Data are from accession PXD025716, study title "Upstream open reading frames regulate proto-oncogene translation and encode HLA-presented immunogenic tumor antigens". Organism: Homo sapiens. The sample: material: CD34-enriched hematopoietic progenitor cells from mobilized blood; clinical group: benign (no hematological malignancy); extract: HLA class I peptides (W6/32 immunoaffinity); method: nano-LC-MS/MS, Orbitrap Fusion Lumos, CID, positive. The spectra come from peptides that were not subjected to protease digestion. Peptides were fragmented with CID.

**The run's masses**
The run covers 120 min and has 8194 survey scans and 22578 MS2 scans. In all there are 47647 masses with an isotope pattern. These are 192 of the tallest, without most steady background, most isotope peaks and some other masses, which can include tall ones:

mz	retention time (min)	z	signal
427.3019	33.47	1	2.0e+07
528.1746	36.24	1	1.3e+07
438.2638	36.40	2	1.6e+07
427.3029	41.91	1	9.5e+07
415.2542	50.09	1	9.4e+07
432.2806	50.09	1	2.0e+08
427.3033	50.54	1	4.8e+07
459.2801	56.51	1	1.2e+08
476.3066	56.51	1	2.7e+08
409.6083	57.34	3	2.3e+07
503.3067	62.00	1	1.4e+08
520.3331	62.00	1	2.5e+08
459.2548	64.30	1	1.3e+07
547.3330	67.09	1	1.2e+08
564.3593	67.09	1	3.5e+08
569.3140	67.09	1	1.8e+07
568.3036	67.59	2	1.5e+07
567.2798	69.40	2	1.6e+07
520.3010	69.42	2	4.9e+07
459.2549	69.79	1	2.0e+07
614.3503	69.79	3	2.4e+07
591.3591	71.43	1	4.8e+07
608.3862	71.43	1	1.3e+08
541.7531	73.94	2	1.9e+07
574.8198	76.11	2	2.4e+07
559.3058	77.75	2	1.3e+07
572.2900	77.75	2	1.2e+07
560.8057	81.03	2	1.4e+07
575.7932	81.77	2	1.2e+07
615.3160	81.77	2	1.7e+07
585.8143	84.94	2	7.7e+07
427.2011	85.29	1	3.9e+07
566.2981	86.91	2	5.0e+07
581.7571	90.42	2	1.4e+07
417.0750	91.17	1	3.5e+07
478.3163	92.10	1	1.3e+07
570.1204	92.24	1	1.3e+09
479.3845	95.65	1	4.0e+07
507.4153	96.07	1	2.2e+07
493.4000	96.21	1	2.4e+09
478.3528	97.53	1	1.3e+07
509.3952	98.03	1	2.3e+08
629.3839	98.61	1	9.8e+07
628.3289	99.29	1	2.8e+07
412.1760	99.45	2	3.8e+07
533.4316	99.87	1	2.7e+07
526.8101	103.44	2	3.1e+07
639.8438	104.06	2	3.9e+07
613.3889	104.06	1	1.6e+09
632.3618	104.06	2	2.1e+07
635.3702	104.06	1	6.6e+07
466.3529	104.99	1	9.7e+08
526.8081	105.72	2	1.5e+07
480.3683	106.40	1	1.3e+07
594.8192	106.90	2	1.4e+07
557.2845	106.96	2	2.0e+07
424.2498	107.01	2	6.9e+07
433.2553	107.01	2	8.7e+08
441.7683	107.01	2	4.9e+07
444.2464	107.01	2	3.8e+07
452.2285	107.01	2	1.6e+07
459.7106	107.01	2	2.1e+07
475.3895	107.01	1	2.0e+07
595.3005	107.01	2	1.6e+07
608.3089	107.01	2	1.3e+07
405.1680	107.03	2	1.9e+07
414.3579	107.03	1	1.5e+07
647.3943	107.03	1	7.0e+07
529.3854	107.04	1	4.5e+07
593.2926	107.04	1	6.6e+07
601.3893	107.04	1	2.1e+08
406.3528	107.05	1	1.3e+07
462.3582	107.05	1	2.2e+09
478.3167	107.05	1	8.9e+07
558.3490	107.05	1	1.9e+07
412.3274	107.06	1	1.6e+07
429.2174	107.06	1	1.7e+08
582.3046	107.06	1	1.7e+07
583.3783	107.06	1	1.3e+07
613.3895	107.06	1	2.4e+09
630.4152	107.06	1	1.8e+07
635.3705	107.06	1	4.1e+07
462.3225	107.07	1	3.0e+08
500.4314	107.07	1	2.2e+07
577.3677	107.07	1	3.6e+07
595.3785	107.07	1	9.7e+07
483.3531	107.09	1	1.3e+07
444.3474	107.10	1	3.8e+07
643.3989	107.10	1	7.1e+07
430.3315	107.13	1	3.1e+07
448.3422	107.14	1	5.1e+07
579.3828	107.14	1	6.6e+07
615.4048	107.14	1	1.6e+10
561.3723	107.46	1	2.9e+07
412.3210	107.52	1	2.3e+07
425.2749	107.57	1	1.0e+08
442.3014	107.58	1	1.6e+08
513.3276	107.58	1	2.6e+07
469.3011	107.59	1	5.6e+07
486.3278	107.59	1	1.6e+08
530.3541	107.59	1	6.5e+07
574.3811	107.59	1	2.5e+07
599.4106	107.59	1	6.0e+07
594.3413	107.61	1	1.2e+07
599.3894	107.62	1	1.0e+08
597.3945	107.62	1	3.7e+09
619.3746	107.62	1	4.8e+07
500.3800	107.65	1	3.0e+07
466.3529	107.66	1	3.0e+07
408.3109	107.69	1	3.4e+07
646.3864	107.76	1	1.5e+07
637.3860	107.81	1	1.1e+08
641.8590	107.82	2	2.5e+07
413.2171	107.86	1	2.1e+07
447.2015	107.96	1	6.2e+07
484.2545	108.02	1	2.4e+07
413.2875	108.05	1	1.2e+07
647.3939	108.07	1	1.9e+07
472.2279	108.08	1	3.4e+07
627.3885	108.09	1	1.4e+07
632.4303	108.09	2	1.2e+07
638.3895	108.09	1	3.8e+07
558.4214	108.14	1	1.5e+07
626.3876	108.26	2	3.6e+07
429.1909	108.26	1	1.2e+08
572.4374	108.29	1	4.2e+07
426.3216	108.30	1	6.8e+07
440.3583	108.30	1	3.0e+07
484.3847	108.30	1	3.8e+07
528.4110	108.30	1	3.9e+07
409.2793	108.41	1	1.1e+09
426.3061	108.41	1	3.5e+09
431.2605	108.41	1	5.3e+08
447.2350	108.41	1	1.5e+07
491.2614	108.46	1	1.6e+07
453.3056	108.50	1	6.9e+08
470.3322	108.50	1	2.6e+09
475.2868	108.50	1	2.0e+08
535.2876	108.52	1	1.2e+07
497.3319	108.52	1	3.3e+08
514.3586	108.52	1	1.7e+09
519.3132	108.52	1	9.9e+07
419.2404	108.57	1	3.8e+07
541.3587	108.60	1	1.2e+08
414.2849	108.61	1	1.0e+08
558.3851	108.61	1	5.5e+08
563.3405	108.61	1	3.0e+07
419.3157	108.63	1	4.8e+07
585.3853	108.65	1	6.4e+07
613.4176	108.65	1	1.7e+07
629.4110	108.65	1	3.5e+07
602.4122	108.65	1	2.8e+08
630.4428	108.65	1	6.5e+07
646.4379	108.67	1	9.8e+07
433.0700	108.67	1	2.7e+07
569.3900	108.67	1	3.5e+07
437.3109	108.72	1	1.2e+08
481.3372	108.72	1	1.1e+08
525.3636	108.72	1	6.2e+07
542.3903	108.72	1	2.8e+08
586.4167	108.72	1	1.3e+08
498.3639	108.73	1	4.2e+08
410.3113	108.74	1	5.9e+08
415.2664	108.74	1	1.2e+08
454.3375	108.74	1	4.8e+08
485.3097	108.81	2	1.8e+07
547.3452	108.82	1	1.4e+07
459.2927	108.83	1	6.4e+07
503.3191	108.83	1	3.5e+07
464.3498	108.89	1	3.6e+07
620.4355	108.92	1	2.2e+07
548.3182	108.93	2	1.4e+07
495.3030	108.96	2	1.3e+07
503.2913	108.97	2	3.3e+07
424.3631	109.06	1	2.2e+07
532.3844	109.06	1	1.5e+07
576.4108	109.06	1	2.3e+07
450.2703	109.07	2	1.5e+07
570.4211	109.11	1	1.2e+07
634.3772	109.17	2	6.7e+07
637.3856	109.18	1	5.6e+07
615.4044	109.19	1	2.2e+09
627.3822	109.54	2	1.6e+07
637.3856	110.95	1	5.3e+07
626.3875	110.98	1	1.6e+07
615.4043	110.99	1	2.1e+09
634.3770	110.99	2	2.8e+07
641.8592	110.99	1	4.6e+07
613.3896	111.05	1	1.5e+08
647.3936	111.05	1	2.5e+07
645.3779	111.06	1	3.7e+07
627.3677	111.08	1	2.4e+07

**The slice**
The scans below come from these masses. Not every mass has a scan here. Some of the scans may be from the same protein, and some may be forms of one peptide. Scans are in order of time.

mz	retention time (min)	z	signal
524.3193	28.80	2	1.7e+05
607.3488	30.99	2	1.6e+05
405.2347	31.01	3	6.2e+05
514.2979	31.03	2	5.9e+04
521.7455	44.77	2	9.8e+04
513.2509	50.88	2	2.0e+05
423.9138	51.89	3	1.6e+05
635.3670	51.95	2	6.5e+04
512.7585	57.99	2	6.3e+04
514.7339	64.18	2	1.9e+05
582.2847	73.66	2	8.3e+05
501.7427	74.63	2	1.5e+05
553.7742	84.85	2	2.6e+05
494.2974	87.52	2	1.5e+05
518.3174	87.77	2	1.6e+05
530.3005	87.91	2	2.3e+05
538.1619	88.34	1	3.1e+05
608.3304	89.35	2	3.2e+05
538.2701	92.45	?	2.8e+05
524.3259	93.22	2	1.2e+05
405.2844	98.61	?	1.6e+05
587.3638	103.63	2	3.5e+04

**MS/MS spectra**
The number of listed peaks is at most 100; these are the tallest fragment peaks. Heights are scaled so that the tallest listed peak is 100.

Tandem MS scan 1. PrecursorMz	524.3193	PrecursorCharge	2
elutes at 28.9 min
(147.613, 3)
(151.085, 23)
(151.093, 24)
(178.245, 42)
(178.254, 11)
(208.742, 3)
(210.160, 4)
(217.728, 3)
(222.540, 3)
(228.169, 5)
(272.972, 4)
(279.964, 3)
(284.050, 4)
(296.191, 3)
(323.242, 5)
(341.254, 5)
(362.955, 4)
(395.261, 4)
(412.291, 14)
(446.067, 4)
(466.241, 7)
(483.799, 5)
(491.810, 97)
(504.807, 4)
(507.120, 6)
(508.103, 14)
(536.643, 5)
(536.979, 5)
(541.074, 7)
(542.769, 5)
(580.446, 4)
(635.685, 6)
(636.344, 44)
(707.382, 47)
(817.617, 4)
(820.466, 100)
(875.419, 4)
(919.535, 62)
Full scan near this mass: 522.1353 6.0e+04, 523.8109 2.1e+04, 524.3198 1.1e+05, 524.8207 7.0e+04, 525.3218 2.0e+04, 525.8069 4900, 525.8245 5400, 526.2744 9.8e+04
Peak labels:
466.241 y3
636.344 y5
707.382 y6
820.466 y7
919.535 y8
228.169 b2
341.254 b3
412.291 b4
210.160 b2-H2O
323.242 b3-H2O
395.261 b4-NH3
Best hit: KVIAGLYQR
Certainty: almost certain
Source protein: DNA-dependent protein kinase catalytic subunit (PRKDC, P78527)

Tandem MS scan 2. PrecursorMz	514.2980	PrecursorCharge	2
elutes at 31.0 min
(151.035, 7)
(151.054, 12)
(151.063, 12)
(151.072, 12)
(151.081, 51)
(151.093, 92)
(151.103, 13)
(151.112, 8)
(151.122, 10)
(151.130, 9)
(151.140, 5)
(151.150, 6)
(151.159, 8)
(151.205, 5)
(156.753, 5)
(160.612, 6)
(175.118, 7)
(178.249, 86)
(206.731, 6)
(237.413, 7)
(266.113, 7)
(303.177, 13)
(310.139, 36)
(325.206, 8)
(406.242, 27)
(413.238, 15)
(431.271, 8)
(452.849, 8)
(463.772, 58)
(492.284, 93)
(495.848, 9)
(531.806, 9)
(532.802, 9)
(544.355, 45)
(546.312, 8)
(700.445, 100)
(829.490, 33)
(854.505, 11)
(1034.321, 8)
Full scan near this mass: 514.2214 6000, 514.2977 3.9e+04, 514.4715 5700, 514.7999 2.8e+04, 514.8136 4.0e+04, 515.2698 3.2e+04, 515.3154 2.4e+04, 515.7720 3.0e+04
Peak labels:
175.118 y1
303.177 y2
431.271 y3
544.355 y4
700.445 y6
829.490 y7
463.772 y8²⁺
406.242 y7-H2O²⁺
310.139 b3-H2O
Best hit: TPEGVIKQR
Certainty: almost certain
Source protein: Rap guanine nucleotide exchange factor 2 (RAPGEF2, Q9Y4G8) (or a close relative)

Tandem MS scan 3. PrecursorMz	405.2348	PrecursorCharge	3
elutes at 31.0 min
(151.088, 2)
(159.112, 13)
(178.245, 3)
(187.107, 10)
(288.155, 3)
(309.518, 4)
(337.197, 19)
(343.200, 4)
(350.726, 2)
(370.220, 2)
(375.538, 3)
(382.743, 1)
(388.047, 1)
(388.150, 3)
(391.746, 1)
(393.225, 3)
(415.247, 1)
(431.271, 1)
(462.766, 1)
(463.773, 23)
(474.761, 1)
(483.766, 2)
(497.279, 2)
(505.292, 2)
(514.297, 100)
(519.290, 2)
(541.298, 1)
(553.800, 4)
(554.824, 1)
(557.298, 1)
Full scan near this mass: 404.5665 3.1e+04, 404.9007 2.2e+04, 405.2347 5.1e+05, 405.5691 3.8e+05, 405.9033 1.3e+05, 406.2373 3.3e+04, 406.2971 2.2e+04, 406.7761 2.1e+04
Peak labels:
431.271 y3
350.726 y6²⁺
415.247 y7²⁺
463.773 y8²⁺
309.518 y8³⁺
514.297 y9²⁺
343.200 y9³⁺
187.107 b2
288.155 b3
505.292 y9-H2O²⁺
554.824 y10-H2O²⁺
159.112 a2
Best hit: SVTPEGVIKQR
Certainty: almost certain
Source protein: Rap guanine nucleotide exchange factor 2 (RAPGEF2, Q9Y4G8) (or a close relative)

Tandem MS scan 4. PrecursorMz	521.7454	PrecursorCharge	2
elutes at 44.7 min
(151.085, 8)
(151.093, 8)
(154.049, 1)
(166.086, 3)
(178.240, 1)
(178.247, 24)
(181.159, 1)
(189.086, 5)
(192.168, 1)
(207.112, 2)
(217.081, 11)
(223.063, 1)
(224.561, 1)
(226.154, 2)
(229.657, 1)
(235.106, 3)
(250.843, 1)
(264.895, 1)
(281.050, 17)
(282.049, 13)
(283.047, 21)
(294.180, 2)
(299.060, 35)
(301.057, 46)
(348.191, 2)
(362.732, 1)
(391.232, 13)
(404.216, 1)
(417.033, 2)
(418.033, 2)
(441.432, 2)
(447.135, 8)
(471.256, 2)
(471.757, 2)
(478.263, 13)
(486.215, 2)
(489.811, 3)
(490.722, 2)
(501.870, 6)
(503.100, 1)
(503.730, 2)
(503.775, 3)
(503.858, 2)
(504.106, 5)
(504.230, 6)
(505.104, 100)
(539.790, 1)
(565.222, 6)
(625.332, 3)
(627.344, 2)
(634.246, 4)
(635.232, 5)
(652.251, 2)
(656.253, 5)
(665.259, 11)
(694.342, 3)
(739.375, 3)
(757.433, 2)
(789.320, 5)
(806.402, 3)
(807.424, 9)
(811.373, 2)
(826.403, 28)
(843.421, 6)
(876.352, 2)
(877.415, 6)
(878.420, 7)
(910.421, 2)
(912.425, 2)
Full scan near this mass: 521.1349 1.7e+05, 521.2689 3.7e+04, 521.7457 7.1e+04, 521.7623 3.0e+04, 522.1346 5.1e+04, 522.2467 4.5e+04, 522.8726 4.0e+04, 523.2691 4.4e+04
Peak labels:
166.086 y1
294.180 y2
391.232 y3
478.263 y4
625.332 y5
739.375 y6
826.403 y7
217.081 b2
565.222 b5
652.251 b6
634.246 b6-H2O
635.232 b6-NH3
189.086 a2
Best hit: SESNFSPKF
Certainty: almost certain
Source protein: ADP-ribose pyrophosphatase, mitochondrial (NUDT9, Q9BW91)

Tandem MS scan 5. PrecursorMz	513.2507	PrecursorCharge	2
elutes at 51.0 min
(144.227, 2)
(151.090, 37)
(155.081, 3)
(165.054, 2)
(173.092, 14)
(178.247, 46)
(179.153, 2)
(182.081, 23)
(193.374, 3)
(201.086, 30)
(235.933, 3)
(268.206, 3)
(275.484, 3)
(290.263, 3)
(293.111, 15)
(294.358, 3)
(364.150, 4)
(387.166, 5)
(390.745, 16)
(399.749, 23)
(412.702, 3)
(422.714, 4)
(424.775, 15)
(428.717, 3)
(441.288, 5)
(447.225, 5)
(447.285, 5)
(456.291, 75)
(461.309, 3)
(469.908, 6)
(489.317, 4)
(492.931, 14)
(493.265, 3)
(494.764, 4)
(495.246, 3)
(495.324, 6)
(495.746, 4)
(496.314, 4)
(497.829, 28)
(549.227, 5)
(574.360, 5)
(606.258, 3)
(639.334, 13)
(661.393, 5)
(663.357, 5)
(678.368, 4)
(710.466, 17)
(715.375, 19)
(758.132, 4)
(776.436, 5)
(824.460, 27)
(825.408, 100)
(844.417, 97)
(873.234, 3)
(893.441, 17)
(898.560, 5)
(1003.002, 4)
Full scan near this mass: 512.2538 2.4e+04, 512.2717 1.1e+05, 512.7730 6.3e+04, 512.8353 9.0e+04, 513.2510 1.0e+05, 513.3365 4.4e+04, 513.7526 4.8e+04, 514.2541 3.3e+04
Peak labels:
182.081 y1
639.334 y5
825.408 y6
201.086 b2
387.166 b3
715.375 b6
844.417 b7
422.714 b7²⁺
293.111 y2-H2O
173.092 a2
Best hit: AEWKSLEY
Certainty: highly likely
Source protein: DNA-dependent protein kinase catalytic subunit (PRKDC, P78527)

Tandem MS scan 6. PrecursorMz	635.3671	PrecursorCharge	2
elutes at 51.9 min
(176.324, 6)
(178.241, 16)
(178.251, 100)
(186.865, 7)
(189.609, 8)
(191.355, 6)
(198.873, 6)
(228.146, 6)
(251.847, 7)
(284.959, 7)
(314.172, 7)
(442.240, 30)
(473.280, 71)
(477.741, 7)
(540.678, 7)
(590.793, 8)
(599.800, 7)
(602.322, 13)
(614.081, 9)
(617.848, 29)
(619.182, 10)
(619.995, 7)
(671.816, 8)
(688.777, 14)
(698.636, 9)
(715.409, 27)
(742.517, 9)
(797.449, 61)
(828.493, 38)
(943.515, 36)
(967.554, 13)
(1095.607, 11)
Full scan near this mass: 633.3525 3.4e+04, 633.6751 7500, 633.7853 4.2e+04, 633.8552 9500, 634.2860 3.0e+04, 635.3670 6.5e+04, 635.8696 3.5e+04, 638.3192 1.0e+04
Peak labels:
473.280 y4
602.322 y5
715.409 y6
828.493 y7
943.515 y8
442.240 b4
797.449 b7
967.554 b9
1095.607 b10
Best hit: AVRDILEGIQR
Certainty: almost certain
Source protein: Transcriptional protein SWT1 (SWT1, Q5T5J6)

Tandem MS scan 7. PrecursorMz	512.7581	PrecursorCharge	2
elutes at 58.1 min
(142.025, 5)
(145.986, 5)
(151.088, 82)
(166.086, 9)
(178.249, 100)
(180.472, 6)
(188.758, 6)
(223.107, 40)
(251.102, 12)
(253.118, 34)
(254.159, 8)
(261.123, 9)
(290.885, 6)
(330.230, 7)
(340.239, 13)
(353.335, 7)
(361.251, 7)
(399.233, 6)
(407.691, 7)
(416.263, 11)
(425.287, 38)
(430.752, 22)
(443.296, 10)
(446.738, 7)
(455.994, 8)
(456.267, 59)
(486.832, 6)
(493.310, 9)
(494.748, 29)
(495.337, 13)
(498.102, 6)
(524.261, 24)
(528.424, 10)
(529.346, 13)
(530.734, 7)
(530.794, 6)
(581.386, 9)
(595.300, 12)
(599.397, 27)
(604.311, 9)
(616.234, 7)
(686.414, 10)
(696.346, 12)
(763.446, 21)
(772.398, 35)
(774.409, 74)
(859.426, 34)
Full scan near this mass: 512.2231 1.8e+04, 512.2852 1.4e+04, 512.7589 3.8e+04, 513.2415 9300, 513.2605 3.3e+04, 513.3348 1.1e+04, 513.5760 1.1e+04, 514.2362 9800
Peak labels:
166.086 y1
253.118 y2
604.311 y5
774.409 y7
251.102 b2
772.398 b7
859.426 b8
223.107 a2
Best hit: SYAVHITSF
Certainty: almost certain
Source protein: Alpha-(1,3)-fucosyltransferase 4 (FUT4, P22083)

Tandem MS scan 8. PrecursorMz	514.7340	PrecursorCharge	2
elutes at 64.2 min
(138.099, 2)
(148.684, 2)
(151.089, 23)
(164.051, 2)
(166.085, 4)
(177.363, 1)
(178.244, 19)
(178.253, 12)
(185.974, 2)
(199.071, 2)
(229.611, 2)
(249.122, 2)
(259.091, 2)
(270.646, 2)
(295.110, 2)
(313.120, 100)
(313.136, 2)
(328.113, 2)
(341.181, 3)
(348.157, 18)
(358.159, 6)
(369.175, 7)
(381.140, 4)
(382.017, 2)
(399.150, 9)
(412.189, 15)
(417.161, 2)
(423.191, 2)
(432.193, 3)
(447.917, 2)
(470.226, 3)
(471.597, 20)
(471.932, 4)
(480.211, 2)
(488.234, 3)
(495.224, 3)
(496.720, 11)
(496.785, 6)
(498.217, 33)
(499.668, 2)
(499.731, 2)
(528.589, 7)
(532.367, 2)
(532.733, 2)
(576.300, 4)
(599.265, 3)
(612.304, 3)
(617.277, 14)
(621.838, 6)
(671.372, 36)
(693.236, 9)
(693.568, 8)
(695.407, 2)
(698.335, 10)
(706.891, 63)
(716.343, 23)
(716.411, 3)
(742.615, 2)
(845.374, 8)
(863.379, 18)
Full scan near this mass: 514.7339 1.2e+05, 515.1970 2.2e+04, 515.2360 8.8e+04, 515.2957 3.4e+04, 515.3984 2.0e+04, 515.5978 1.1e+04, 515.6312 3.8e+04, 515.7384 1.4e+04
Peak labels:
166.085 y1
313.120 y2
412.189 y3
612.304 y5
259.091 b2
417.161 b4
617.277 b6
716.343 b7
863.379 b8
249.122 y2-CH4SO
295.110 y2-H2O
495.224 y4-H2O
328.113 b3-H2O
399.150 b4-H2O
498.217 b5-H2O
599.265 b6-H2O
698.335 b7-H2O
845.374 b8-H2O
348.157 int(TVM[Oxidation])
Best hit: EESAVTVM[Oxidation]F
Certainty: almost certain
Source protein: Methionine adenosyltransferase 2 subunit beta (MAT2B, Q9NZL9)

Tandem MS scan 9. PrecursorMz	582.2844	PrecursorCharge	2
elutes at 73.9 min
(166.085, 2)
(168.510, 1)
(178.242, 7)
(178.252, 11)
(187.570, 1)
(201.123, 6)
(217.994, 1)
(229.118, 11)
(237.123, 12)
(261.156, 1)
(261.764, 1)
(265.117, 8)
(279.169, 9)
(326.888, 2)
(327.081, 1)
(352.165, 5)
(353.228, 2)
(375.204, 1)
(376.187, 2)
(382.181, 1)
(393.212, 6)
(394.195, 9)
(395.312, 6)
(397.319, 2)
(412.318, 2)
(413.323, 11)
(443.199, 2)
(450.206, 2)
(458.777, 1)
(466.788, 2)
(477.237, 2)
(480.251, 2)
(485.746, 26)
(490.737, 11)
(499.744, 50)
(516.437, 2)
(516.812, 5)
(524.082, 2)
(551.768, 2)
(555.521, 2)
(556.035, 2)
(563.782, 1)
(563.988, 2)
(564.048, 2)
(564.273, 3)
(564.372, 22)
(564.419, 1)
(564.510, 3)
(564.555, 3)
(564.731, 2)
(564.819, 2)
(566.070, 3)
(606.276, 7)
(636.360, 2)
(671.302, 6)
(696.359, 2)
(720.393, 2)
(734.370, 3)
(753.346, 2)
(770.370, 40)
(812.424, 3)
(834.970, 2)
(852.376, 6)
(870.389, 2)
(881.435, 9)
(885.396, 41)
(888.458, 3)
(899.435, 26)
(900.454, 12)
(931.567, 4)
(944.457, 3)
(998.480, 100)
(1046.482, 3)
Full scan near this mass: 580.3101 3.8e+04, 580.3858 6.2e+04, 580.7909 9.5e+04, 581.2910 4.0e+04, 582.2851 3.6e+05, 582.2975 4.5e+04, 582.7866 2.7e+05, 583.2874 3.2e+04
Peak labels:
166.085 y1
279.169 y2
394.195 y3
265.117 b2
393.212 b3
671.302 b5
770.370 b6
885.396 b7
443.199 b7²⁺
998.480 b8
499.744 b8²⁺
881.435 y7-H2O
375.204 b3-H2O
376.187 b3-NH3
753.346 b6-NH3
490.737 b8-H2O²⁺
237.123 a2
201.123 int(DL-CO)
229.118 int(DL)
Best hit: TYKDYVDLF
Certainty: almost certain
Source protein: DNA-dependent protein kinase catalytic subunit (PRKDC, P78527)

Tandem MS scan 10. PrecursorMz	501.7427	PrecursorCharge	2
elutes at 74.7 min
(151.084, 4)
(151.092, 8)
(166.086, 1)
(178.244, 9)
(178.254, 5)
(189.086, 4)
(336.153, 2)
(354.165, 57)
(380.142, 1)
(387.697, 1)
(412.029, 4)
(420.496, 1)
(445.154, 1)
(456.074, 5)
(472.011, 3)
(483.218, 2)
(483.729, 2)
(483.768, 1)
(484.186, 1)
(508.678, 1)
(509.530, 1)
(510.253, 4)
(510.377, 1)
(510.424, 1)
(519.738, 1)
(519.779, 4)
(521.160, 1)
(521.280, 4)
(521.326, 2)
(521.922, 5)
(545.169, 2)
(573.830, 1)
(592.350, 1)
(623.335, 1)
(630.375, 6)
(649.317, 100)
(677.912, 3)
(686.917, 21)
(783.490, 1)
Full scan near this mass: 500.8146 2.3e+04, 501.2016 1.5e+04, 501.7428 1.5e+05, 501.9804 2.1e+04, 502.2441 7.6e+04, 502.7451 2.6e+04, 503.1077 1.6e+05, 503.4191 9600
Peak labels:
166.086 y1
354.165 y3
510.253 y5
623.335 y6
380.142 b3
649.317 b6
336.153 y3-H2O
189.086 a2
Best hit: SEYLGVTSF
Certainty: almost certain
Source protein: PHD finger protein 10 (PHF10, Q8WUB8)

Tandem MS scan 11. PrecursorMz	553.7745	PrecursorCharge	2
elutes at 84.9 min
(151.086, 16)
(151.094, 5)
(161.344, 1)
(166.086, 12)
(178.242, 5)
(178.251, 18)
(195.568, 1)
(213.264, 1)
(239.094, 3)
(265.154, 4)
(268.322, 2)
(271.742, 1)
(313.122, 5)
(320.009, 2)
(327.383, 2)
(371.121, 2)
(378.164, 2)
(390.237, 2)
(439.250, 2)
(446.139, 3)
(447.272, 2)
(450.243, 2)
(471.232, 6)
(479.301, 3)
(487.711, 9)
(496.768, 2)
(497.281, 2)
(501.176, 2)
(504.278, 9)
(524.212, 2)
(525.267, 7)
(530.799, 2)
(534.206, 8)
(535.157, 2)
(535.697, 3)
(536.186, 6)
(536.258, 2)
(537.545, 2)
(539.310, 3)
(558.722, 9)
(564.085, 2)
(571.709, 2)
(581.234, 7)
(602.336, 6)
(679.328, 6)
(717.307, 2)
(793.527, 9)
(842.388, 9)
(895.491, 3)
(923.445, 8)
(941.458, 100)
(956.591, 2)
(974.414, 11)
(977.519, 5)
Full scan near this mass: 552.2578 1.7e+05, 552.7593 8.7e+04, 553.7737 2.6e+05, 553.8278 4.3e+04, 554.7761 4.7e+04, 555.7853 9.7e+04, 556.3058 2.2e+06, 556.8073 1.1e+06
Peak labels:
166.086 y1
265.154 y2
717.307 y6
390.237 b3
679.328 b6
842.388 b7
941.458 b8
923.445 b8-H2O
378.164 int(DYV)
Best hit: IYISSDYVF
Certainty: almost certain
Source protein: Methionine adenosyltransferase 2 subunit beta (MAT2B, Q9NZL9)

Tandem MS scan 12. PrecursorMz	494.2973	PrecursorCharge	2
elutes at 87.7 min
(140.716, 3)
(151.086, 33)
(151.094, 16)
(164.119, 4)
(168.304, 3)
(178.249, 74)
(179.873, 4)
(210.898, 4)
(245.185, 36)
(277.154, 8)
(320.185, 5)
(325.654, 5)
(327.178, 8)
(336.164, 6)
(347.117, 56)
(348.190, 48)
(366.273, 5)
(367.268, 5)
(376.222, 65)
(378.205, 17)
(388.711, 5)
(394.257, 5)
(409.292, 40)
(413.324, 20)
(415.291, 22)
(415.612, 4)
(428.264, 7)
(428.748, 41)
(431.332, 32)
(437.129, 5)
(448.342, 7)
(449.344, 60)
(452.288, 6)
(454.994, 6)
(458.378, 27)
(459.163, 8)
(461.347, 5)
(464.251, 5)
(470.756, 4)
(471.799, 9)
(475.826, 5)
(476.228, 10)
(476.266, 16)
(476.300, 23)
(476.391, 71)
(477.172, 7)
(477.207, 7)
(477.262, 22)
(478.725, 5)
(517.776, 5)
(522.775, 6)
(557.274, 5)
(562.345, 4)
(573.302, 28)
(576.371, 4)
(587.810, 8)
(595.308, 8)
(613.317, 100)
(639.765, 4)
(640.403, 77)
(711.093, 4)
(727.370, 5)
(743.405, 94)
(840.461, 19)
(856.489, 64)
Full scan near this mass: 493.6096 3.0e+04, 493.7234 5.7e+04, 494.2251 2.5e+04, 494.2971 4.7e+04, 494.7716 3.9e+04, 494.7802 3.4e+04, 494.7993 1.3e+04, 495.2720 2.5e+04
Peak labels:
245.185 y2
415.291 y4
640.403 y6
277.154 b2
348.190 b3
573.302 b5
743.405 b7
856.489 b8
Best hit: IYAPQGLLL
Certainty: almost certain
Source protein: Golgin subfamily A member 7 (GOLGA7, Q7Z5G4)

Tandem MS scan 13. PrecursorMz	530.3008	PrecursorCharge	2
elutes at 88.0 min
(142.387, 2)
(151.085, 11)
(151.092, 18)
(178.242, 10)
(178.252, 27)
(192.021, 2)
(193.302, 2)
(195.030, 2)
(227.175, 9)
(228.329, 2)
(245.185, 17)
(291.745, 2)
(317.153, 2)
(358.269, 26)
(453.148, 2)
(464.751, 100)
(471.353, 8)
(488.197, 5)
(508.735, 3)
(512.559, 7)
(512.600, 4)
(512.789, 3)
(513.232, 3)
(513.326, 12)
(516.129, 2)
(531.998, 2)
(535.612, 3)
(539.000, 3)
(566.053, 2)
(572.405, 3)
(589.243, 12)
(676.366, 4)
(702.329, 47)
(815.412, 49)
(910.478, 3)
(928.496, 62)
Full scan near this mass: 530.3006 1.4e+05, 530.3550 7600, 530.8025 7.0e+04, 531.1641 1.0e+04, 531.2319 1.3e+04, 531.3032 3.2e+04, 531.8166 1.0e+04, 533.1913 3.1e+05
Peak labels:
245.185 y2
358.269 y3
471.353 y4
572.405 y5
488.197 b4
589.243 b5
702.329 b6
815.412 b7
928.496 b8
227.175 y2-H2O
910.478 b8-H2O
Best hit: TEQETLLLL
Certainty: more likely than not
Not ruled out: SDEKELILL - less likely
More than one sequence is compatible with the scan.
Source protein: SWI/SNF complex subunit SMARCC1 (SMARCC1, Q92922) (or a close relative), if the peptide is right

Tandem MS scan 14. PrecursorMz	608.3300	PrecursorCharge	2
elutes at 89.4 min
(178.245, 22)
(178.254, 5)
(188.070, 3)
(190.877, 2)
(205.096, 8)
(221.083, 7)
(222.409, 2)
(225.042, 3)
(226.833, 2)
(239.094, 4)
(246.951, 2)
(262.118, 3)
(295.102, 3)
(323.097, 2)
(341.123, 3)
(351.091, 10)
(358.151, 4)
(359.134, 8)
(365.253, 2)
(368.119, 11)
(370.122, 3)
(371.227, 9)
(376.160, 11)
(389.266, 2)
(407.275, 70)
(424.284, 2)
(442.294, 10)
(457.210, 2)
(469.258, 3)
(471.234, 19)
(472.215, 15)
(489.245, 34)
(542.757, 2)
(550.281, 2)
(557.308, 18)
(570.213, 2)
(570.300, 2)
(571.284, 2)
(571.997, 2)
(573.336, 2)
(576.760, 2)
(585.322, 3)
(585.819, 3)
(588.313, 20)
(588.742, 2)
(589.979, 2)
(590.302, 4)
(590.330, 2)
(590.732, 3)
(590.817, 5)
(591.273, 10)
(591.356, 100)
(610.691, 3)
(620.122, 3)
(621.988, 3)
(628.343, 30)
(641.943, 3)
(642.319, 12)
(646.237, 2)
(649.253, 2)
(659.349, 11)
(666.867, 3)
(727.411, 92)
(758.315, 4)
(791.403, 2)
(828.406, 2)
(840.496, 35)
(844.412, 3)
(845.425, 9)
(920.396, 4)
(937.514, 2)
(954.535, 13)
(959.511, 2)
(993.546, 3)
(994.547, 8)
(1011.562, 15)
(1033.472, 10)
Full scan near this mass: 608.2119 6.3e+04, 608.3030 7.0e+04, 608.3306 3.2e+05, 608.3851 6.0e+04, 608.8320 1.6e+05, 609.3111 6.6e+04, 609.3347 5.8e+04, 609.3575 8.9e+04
Peak labels:
205.096 y1
262.118 y2
376.160 y3
489.245 y4
588.313 y5
659.349 y6
845.425 y7
371.227 b3
557.308 b4
628.343 b5
727.411 b6
840.496 b7
954.535 b8
1011.562 b9
358.151 y3-H2O
359.134 y3-NH3
471.234 y4-H2O
472.215 y4-NH3
571.284 y5-NH3
642.319 y6-NH3
828.406 y7-NH3
937.514 b8-NH3
469.258 b8-NH3²⁺
993.546 b9-H2O
Best hit: KELWAVLNGW
Certainty: almost certain
Source protein: Sorcin (SRI, P30626)

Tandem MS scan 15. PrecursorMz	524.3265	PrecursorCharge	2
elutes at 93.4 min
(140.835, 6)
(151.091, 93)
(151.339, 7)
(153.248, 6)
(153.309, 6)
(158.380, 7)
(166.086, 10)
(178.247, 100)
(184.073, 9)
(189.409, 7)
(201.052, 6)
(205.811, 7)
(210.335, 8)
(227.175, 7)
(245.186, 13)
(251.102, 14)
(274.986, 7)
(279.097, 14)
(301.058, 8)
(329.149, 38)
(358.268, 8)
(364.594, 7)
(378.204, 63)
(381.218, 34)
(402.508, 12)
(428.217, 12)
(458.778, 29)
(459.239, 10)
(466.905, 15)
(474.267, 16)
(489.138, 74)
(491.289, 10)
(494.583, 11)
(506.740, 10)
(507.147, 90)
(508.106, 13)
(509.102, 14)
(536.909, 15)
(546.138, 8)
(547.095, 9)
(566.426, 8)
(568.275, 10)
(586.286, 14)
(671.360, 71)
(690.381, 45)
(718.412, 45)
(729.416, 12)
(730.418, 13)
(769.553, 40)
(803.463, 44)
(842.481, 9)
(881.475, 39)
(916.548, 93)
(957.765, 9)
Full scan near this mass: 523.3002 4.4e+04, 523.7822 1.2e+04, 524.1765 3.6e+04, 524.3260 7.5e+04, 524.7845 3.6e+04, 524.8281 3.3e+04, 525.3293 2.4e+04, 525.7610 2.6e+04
Peak labels:
245.186 y2
358.268 y3
769.553 y7
279.097 b2
690.381 b6
803.463 b7
916.548 b8
458.778 b8²⁺
227.175 y2-H2O
251.102 a2
Best hit: DYAKVLLLI
Certainty: almost certain
Source protein: ER membrane protein complex subunit 1 (EMC1, Q8N766)

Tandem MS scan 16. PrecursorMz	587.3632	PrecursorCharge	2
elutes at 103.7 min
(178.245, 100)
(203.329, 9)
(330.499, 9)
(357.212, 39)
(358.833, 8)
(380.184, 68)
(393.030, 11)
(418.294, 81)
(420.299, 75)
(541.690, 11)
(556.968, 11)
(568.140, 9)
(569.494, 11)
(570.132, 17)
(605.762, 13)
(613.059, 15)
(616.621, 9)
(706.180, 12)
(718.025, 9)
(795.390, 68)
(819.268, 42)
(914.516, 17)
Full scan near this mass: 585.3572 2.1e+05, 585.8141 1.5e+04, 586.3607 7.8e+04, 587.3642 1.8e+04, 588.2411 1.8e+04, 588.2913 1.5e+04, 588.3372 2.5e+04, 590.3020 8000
Peak labels: no ion series assigned
Best hit: no peptide assigned

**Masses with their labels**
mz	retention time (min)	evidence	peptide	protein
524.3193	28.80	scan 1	KVIAGLYQR	PRKDC
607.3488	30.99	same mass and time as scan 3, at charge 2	SVTPEGVIKQR	RAPGEF2 (or a close relative)
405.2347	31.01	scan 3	SVTPEGVIKQR	RAPGEF2 (or a close relative)
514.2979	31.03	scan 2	TPEGVIKQR	RAPGEF2 (or a close relative)
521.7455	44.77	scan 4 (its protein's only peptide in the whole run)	SESNFSPKF	NUDT9 (rests on one peptide)
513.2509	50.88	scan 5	AEWKSLEY	PRKDC
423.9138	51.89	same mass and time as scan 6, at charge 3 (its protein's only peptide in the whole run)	AVRDILEGIQR	SWT1 (rests on one peptide)
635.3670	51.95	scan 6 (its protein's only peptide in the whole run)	AVRDILEGIQR	SWT1 (rests on one peptide)
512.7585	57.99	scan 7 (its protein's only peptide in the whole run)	SYAVHITSF	FUT4 (rests on one peptide)
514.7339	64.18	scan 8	EESAVTVM[Oxidation]F	MAT2B
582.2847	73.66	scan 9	TYKDYVDLF	PRKDC
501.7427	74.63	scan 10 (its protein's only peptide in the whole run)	SEYLGVTSF	PHF10 (rests on one peptide)
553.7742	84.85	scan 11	IYISSDYVF	MAT2B
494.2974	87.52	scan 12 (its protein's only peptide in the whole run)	IYAPQGLLL	GOLGA7 (rests on one peptide)
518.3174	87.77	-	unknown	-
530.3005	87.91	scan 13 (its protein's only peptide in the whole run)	TEQETLLLL (uncertain)	SMARCC1 (or a close relative), if the peptide is right (rests on one peptide)
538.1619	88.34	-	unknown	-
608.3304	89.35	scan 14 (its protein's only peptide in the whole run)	KELWAVLNGW	SRI (rests on one peptide)
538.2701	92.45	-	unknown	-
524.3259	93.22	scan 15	DYAKVLLLI	EMC1
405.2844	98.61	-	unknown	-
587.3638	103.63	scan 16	unknown	-

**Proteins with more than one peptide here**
- Scans 1, 5 and 9: 3 peptides of DNA-dependent protein kinase catalytic subunit (PRKDC, P78527). These scans cover residues 523-531, 3006-3013 and 3372-3380 of its 4128 residues.
- Scans 2 and 3: 2 peptides of Rap guanine nucleotide exchange factor 2 (RAPGEF2, Q9Y4G8). These scans cover residues 656-666 of its 1499 residues. Each could also come from a close relative.
- Scans 8 and 11: 2 peptides of Methionine adenosyltransferase 2 subunit beta (MAT2B, Q9NZL9). These scans cover residues 132-140 and 193-201 of its 334 residues.